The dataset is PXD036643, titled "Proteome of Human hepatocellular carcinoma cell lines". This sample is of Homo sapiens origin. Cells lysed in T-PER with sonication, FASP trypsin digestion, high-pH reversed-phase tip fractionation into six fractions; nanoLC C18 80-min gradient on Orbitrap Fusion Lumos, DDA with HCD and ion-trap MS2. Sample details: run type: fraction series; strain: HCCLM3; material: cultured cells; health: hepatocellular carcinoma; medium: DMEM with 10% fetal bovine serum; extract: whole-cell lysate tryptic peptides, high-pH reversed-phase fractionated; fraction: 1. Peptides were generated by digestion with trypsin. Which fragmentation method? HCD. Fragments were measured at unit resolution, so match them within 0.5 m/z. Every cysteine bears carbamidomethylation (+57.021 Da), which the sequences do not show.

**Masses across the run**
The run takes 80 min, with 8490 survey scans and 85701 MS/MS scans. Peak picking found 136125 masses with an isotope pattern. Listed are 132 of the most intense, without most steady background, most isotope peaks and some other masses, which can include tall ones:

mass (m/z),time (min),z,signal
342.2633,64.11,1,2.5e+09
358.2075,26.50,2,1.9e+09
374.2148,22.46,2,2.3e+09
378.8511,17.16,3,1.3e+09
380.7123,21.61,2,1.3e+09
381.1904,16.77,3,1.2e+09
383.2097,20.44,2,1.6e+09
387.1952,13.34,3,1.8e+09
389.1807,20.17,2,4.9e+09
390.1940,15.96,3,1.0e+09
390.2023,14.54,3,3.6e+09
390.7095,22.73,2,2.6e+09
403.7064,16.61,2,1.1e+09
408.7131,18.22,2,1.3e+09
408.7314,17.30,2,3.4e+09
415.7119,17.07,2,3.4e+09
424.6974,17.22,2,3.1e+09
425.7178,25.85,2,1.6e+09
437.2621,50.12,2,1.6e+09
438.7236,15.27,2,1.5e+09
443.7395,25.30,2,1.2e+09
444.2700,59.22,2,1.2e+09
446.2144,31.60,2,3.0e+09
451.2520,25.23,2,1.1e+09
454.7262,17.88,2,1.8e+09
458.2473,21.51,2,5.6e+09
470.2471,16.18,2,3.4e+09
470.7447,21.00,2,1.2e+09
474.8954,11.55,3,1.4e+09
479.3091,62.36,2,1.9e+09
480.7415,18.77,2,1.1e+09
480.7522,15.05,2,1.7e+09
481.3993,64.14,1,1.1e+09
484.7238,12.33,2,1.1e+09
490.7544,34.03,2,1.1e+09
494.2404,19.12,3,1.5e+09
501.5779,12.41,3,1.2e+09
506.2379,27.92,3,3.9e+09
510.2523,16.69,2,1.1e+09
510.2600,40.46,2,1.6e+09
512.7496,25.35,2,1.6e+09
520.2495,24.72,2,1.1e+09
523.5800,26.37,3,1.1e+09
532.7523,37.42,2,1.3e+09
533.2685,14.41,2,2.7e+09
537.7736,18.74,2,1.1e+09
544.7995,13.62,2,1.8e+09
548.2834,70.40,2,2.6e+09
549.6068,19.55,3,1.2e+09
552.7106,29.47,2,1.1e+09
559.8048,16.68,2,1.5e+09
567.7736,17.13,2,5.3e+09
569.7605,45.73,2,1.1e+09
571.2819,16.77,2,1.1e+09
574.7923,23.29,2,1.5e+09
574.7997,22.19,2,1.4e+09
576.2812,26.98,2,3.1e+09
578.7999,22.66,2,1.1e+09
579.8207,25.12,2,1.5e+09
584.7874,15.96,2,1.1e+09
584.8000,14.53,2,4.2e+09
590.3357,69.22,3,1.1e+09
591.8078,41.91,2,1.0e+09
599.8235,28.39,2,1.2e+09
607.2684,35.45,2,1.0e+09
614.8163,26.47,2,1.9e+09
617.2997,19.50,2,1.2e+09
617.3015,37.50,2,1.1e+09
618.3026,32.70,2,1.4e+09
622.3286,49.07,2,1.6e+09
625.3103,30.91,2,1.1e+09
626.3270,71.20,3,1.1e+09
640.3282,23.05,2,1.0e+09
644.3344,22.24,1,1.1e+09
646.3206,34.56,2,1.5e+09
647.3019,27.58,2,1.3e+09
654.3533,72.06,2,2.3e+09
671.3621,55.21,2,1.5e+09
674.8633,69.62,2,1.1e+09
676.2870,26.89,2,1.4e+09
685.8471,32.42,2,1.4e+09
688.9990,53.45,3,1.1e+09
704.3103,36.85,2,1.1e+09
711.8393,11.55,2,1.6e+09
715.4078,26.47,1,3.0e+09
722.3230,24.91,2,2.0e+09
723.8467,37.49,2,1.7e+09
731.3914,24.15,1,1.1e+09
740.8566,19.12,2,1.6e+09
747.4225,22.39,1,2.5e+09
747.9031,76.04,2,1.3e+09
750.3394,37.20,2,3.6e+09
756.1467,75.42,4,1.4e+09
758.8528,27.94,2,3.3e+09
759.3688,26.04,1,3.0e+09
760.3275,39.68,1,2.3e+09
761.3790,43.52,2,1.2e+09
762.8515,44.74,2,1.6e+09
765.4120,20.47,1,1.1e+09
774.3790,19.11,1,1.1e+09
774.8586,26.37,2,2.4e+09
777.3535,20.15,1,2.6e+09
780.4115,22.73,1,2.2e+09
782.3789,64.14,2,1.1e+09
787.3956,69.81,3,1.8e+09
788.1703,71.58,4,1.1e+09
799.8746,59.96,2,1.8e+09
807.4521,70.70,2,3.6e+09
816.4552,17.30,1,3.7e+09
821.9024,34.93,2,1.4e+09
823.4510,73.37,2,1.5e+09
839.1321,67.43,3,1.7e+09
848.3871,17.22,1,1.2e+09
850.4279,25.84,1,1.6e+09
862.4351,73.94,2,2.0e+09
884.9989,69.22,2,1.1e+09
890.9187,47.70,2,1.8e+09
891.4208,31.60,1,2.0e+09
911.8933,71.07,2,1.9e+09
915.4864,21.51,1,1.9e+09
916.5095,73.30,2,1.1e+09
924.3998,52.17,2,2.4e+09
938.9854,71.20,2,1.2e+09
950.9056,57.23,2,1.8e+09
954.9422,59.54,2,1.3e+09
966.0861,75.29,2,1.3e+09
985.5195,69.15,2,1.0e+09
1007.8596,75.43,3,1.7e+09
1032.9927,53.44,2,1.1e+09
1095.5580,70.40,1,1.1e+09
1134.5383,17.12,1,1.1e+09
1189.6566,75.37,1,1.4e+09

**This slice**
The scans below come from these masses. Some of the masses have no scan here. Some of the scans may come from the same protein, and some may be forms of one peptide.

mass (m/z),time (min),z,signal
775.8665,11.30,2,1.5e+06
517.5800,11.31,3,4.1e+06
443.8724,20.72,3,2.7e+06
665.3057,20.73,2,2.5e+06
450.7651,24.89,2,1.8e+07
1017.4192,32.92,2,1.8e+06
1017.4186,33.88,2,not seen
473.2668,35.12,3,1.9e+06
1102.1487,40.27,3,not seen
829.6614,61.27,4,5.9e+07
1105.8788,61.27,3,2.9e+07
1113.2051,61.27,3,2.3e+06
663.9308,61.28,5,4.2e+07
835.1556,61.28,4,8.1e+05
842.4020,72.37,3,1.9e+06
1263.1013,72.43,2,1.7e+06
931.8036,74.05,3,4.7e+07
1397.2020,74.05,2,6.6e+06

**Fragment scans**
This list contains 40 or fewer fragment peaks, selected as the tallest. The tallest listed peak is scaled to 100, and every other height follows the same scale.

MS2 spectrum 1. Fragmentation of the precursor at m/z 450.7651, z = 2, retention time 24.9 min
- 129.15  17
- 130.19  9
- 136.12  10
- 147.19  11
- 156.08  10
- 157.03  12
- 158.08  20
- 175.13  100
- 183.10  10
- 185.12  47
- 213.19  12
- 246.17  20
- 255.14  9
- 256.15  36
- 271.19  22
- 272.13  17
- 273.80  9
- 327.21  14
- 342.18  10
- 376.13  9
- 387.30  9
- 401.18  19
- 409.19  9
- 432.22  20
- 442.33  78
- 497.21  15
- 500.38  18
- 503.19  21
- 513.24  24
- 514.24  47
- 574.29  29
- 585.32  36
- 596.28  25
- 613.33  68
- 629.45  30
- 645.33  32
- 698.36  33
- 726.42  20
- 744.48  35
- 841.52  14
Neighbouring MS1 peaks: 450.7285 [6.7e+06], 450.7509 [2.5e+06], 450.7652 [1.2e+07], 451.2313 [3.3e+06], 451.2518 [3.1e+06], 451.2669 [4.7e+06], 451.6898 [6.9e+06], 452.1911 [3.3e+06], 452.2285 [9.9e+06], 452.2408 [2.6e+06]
Fragment matches:
mz,ion
175.13,y1+ +R
401.18,y3+ +LL
514.24,y4+ +L
629.45,y5+ +D
744.48,y6+ +D
272.13,b2+ +RD
387.30,b3+ +D
500.38,b4+ +L
613.33,b5+ +L
726.42,b6+ +L
157.03,y1-H2O+
158.08,y1-NH3+
271.19,y2-NH3+
255.14,b2-NH3+
596.28,b5-NH3+
129.15,a1+
Putative IDs: {"RDDLLLR": 0.98}
Protein: Histone-lysine N-methyltransferase ASH1L (ASH1L, Q9NR48)

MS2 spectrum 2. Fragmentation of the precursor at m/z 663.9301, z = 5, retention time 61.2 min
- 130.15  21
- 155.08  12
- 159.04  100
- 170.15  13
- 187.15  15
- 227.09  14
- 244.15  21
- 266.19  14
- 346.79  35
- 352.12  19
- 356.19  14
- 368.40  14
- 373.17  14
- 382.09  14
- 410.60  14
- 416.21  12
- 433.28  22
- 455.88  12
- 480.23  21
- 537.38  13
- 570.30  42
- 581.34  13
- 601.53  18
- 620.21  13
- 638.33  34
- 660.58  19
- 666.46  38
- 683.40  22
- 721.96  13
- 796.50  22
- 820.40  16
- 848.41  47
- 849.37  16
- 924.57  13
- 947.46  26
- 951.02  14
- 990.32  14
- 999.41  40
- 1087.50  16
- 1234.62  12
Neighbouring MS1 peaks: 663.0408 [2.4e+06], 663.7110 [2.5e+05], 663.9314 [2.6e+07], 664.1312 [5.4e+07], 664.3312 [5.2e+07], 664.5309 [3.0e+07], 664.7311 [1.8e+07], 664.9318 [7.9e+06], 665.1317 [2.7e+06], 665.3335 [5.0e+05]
Fragment matches:
mz,ion
433.28,y4+
570.30,y5+ +H
683.40,y6+ +I
796.50,y7+ +L
924.57,y8+ +Q
1087.50,y9+ +Y
1234.62,y10+ +F
721.96,y12++ +HA
999.41,y18++
666.46,y18+++
352.12,b3+ +VDH
480.23,b4+ +Q
581.34,b5+ +T
638.33,b6+ +G
368.40,b7++ +P
848.41,b8+ +I
947.46,b9+ +V
130.15,y1-NH3+
416.21,y4-NH3+
620.21,b6-H2O+
187.15,a2+
820.40,a8+
159.04,immonium W
849.37,b8+ 13C
Putative IDs: {"VDHQTGPIVWGEPGTNGQHAFYQLIHQGTK": 0.99}
Protein: Glucose-6-phosphate isomerase (GPI, P06744)

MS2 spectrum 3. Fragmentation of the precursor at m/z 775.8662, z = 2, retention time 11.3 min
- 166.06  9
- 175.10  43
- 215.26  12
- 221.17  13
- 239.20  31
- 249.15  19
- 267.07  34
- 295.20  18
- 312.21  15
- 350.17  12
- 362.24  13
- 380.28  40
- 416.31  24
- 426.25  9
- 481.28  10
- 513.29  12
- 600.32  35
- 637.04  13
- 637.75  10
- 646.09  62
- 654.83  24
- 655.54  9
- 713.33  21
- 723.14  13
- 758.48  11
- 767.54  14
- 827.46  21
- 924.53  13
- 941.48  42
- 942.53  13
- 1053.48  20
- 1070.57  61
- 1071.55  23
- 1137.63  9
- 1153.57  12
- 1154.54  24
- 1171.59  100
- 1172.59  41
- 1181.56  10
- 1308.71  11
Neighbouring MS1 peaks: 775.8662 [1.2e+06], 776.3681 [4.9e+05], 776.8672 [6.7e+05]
Fragment matches:
mz,ion
175.10,y1+ +R
312.21,y2+ +H
426.25,y3+ +N
513.29,y4+ +S
600.32,y5+ +S
713.33,y6+ +L
827.46,y7+ +N
941.48,y8+ +N
1070.57,y9+ +E
1171.59,y10+ +T
1308.71,y11+ +H
654.83,y11++
380.28,b3+ +IEH
481.28,b4+ +T
295.20,y2-NH3+
924.53,y8-NH3+
1053.48,y9-NH3+
1153.57,y10-H2O+
1154.54,y10-NH3+
362.24,b3-H2O+
215.26,a2+
942.53,y8+ 13C
1071.55,y9+ 13C
1172.59,y10+ 13C
Putative IDs: {"IEHTENNLSSNHR": 0.99}
Protein: Isoform 2 of Uncharacterized protein C9orf85 (C9orf85, Q96MD7-1)

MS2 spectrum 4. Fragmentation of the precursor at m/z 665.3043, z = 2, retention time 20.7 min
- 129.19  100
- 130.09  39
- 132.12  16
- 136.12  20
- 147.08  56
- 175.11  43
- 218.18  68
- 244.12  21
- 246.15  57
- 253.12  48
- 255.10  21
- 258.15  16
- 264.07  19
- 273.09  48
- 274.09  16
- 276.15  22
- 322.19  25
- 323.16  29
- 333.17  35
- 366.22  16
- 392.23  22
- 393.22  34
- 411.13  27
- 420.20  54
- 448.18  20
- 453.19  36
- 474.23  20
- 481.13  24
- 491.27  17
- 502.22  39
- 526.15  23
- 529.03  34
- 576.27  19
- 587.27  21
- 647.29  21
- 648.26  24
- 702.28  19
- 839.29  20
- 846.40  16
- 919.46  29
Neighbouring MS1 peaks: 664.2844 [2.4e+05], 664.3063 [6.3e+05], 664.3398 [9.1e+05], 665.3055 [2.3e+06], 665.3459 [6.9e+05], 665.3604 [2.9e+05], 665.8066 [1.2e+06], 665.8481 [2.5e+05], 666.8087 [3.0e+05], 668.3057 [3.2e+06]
Fragment matches:
mz,ion
147.08,y1+ +K
218.18,y2+ +A
333.17,y3+ +N[Deamidated]
448.18,y4+ +D
576.27,y5+ +K
919.46,y8+ +DID
529.03,y9++ +H
274.09,b2+ +SW
411.13,b3+ +H
526.15,b4+ +D
393.22,b3-H2O+
246.15,a2+
Putative IDs: {"SWHDIDKDN[Deamidated]AK": 0.98}
Protein: Protein transport protein Sec23A (SEC23A, Q15436)

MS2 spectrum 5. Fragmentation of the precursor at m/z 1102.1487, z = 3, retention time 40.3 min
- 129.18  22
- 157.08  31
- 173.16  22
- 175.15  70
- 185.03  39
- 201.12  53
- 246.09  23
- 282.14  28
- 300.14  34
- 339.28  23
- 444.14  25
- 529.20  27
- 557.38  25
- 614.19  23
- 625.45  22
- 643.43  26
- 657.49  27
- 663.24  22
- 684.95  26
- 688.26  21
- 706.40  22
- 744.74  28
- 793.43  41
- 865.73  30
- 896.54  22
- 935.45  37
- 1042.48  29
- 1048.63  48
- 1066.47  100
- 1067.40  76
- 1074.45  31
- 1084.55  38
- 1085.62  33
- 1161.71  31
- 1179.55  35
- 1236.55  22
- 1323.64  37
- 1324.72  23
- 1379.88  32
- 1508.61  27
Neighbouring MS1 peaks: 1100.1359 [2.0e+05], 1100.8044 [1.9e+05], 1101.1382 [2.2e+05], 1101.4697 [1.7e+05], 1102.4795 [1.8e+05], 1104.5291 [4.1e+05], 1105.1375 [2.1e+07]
Fragment matches:
mz,ion
175.15,y1+ +R
793.43,y7+
1066.47,y10+ +GTD
1179.55,y11+ +I
1236.55,y12+ +G
1323.64,y13+ +S
1084.55,y21++
201.12,b2+ +EA
157.08,y1-H2O+
1508.61,y15-NH3+
173.16,a2+
1067.40,y10+ 13C
1324.72,y13+ 13C
Putative IDs: {"EATPSPISESHSDETIPSDSGIGTDNNSTSDR selected as M+1": 0.90}
Protein: Histone-lysine N-methyltransferase ASH1L (ASH1L, Q9NR48)

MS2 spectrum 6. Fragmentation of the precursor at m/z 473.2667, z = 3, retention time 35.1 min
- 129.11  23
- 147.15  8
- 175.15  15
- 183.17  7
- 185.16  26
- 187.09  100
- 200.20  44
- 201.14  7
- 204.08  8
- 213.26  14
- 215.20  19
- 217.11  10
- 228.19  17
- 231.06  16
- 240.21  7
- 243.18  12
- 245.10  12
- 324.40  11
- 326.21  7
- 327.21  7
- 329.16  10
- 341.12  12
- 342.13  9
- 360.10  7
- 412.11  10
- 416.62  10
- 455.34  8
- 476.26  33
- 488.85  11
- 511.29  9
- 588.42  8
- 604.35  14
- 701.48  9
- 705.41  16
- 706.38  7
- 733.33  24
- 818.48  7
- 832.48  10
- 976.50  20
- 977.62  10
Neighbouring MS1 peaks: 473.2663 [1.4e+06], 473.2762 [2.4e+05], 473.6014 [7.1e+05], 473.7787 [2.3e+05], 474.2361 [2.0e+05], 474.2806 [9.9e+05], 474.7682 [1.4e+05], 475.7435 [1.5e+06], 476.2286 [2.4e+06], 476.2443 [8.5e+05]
Fragment matches:
mz,ion
147.15,y1+ +K
588.42,y6+
701.48,y7+ +L
187.09,b3++ +KLM
129.11,y1-H2O+
217.11,y2-NH3+
329.16,y3-H2O+
231.06,b4++ or y4++
Putative IDs: {"KLMSCPLAGLISK": 0.90}
Protein: Histone-lysine N-methyltransferase ASH1L (ASH1L, Q9NR48)

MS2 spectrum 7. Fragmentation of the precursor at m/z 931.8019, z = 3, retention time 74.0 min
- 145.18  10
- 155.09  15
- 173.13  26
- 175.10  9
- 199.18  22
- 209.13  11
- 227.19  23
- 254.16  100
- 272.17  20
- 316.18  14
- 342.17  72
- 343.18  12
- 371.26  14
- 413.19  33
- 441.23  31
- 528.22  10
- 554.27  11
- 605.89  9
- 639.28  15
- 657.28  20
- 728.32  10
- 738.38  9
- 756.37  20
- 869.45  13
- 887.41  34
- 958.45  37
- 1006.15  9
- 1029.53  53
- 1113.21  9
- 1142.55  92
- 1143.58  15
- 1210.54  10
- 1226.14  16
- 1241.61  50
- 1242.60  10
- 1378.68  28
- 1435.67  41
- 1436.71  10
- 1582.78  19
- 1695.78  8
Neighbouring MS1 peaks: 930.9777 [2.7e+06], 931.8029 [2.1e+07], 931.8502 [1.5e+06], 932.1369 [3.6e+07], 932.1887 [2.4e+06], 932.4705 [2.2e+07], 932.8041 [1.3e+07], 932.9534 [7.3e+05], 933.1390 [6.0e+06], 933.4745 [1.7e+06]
Fragment matches:
mz,ion
175.10,y1+ +R
371.26,y3+ +PV
887.41,y8+
958.45,y9+ +A
1029.53,y10+ +A
1142.55,y11+ +L
1241.61,y12+ +V
1378.68,y13+ +H
1435.67,y14+ +G
1582.78,y15+ +F
528.22,y15+++
1695.78,y16+ +I
1006.15,y19++ +SEV
1113.21,y21++ +DV
1226.14,y23++ +PE
173.13,b2+ +AT
272.17,b3+ +V
869.45,y8-H2O+
155.09,b2-H2O+
254.16,b3-H2O+
145.18,a2+
1143.58,y11+ 13C
1242.60,y12+ 13C
1436.71,y14+ 13C
Putative IDs: {"ATVAPEDVSEVIFGHVLAAGCGQNPVR": 0.99}
Protein: Acetyl-CoA acetyltransferase, cytosolic (ACAT2, Q9BWD1)

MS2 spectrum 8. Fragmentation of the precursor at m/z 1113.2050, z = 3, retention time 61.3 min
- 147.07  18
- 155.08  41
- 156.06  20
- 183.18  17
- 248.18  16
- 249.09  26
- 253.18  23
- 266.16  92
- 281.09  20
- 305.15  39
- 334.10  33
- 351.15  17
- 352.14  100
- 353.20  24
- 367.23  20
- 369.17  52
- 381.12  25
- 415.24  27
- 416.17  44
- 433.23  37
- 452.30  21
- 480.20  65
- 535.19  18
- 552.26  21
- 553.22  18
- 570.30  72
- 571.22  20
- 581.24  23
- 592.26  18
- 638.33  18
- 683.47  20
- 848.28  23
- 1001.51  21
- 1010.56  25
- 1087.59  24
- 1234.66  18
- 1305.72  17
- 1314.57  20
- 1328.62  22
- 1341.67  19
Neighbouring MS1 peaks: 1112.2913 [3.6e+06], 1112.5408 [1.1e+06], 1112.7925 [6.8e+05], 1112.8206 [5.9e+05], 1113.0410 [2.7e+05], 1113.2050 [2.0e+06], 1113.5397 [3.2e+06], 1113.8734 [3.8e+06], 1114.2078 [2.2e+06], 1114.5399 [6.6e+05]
Relative to scan 2, this peptide measures about 21.98 Da heavier. Shared peaks include that scan's b4+, b5+, b6+, y4+, y5+, y6+, y9+ and y10+.
Fragment matches:
mz,ion
147.07,y1+ +K
248.18,y2+ +T
305.15,y3+ +G
433.23,y4+ +Q
570.30,y5+ +H
683.47,y6+ +I
1087.59,y9+ +YQL
1234.66,y10+ +F
1305.72,y11+ +A
352.14,b3+ +VDH
480.20,b4+ +Q
581.24,b5+ +T
638.33,b6+ +G
415.24,y4-H2O+
416.17,y4-NH3+
552.26,y5-H2O+
334.10,b3-H2O+
452.30,a4+
848.28,b8+ or b23+++
1341.67,b12+ or y24-H2O++
353.20,b3+ 13C
571.22,y5+ 13C
Putative IDs: {"VDHQTGPIVWGEPGTNGQHAFYQLIHQGTK with a sodium ion in place of a proton (+21.982 Da) (unlocalised)": 0.90}
Protein: Glucose-6-phosphate isomerase (GPI, P06744)

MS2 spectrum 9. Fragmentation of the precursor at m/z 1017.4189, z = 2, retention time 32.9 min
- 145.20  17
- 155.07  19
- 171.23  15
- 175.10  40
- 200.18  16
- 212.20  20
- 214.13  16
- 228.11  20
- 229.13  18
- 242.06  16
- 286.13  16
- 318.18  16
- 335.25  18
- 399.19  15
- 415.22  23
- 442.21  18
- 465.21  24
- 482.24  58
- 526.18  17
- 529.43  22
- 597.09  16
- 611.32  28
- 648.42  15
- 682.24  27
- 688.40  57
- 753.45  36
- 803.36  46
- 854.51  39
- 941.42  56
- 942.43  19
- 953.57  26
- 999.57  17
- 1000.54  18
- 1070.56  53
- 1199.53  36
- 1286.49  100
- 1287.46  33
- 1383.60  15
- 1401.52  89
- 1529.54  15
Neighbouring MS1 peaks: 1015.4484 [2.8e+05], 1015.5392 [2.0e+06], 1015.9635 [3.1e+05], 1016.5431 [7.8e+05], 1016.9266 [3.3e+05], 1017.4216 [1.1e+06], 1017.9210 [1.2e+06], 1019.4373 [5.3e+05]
Fragment matches:
mz,ion
175.10,y1+ +R
335.25,y2+ +C
482.24,y3+ +F
611.32,y4+ +E
682.24,y5+ +A
753.45,y6+ +A
854.51,y7+ +T
941.42,y8+ +S
1070.56,y9+ +E
1199.53,y10+ +E
1286.49,y11+ +S
1401.52,y12+ +N[Deamidated]
1529.54,y14+ +GA
318.18,y2-NH3+
465.21,y3-NH3+
1383.60,y12-H2O+
155.07,b2-H2O+
212.20,b3-H2O+
145.20,a2+
942.43,y8+ 13C
1287.46,y11+ 13C
Putative IDs: {"ATGTSSGAN[Deamidated]SEESTAAEFCR": 0.40}
Protein: Stromal interaction molecule 1 (STIM1, Q13586), if the peptide is right

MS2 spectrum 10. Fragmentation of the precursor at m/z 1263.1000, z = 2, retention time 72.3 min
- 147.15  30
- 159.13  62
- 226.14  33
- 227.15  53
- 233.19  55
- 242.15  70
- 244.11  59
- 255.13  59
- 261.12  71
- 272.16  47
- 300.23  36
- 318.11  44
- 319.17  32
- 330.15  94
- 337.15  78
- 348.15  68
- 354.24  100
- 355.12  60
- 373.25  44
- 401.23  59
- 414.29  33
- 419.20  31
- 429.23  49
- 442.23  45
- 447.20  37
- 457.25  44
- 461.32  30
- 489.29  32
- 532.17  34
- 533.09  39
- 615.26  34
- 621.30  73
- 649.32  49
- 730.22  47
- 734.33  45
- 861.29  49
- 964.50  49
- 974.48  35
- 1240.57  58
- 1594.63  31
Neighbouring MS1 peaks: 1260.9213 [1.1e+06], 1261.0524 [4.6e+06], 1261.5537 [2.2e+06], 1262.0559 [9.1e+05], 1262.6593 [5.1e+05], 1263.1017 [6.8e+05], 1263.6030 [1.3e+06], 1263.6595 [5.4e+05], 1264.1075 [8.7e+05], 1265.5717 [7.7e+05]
Fragment matches:
mz,ion
147.15,y1+ +K
461.32,y5+
621.30,y6+ +C
734.33,y7+ +I
1240.57,y11+
1594.63,y14+ +PAW
244.11,b3+ +SVG
242.15,y2-H2O+
226.14,b3-H2O+
354.24,b5-H2O+
Putative IDs: {"SVGAGIPYSVPAWSCQMICGSGLK": 0.90}
Protein: Acetyl-CoA acetyltransferase, cytosolic (ACAT2, Q9BWD1)

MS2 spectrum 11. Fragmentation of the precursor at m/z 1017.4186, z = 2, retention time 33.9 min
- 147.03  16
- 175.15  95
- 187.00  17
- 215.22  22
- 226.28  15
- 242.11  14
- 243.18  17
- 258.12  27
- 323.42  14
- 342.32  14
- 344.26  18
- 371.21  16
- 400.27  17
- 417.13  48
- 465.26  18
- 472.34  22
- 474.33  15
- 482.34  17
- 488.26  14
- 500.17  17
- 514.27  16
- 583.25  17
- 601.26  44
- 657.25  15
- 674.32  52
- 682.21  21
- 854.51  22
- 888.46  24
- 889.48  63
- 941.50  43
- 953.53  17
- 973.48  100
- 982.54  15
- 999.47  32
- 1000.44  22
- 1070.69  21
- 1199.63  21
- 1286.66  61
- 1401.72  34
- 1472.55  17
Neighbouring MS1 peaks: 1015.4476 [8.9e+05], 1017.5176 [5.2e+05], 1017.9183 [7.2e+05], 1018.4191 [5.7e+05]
Fragment matches:
mz,ion
175.15,y1+ +R
482.34,y3+ +FC
854.51,y7+
941.50,y8+ +S
1070.69,y9+ +E
1199.63,y10+ +E
1286.66,y11+ +S
1401.72,y12+ +N[Deamidated]
465.26,y3-NH3+
400.27,b5-H2O+
488.26,b6-NH3+
Putative IDs: {"ATGTSSGAN[Deamidated]SEESTAAEFCR": 0.40}
Protein: Stromal interaction molecule 1 (STIM1, Q13586), if the peptide is right

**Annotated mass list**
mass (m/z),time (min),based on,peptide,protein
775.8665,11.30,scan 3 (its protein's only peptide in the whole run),IEHTENNLSSNHR,C9orf85 (rests on one peptide)
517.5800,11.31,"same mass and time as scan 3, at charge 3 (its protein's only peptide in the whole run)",IEHTENNLSSNHR,C9orf85 (rests on one peptide)
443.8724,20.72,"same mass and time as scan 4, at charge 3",SWHDIDKDN[Deamidated]AK,SEC23A
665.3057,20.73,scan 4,SWHDIDKDN[Deamidated]AK,SEC23A
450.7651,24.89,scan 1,RDDLLLR,ASH1L
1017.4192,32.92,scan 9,ATGTSSGAN[Deamidated]SEESTAAEFCR (only a guess),"STIM1, if the peptide is right"
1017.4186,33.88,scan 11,ATGTSSGAN[Deamidated]SEESTAAEFCR (only a guess),"STIM1, if the peptide is right"
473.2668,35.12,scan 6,KLMSCPLAGLISK,ASH1L
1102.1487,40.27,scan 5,EATPSPISESHSDETIPSDSGIGTDNNSTSDR selected as M+1,ASH1L
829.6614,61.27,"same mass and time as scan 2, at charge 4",VDHQTGPIVWGEPGTNGQHAFYQLIHQGTK,GPI
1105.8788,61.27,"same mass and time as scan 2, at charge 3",VDHQTGPIVWGEPGTNGQHAFYQLIHQGTK,GPI
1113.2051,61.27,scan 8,VDHQTGPIVWGEPGTNGQHAFYQLIHQGTK + a sodium ion in place of a proton (+21.982 Da) (site open),GPI
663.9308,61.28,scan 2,VDHQTGPIVWGEPGTNGQHAFYQLIHQGTK,GPI
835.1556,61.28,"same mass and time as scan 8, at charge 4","VDHQTGPIVWGEPGTNGQHAFYQLIHQGTK, carrying a sodium ion in place of a proton (+21.982 Da) at an undetermined site",GPI
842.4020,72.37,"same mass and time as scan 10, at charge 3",SVGAGIPYSVPAWSCQMICGSGLK,ACAT2
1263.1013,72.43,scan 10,SVGAGIPYSVPAWSCQMICGSGLK,ACAT2
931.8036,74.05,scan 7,ATVAPEDVSEVIFGHVLAAGCGQNPVR,ACAT2
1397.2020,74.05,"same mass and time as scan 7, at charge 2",ATVAPEDVSEVIFGHVLAAGCGQNPVR,ACAT2

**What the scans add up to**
- Scans 1, 5 and 6: 3 peptides of Histone-lysine N-methyltransferase ASH1L (ASH1L, Q9NR48). These scans cover residues 407-419, 1182-1213 and 2658-2664 of its 2969 residues.
- Scans 7 and 10: 2 peptides of Acetyl-CoA acetyltransferase, cytosolic (ACAT2, Q9BWD1). These scans cover residues 45-71 and 74-97 of its 397 residues.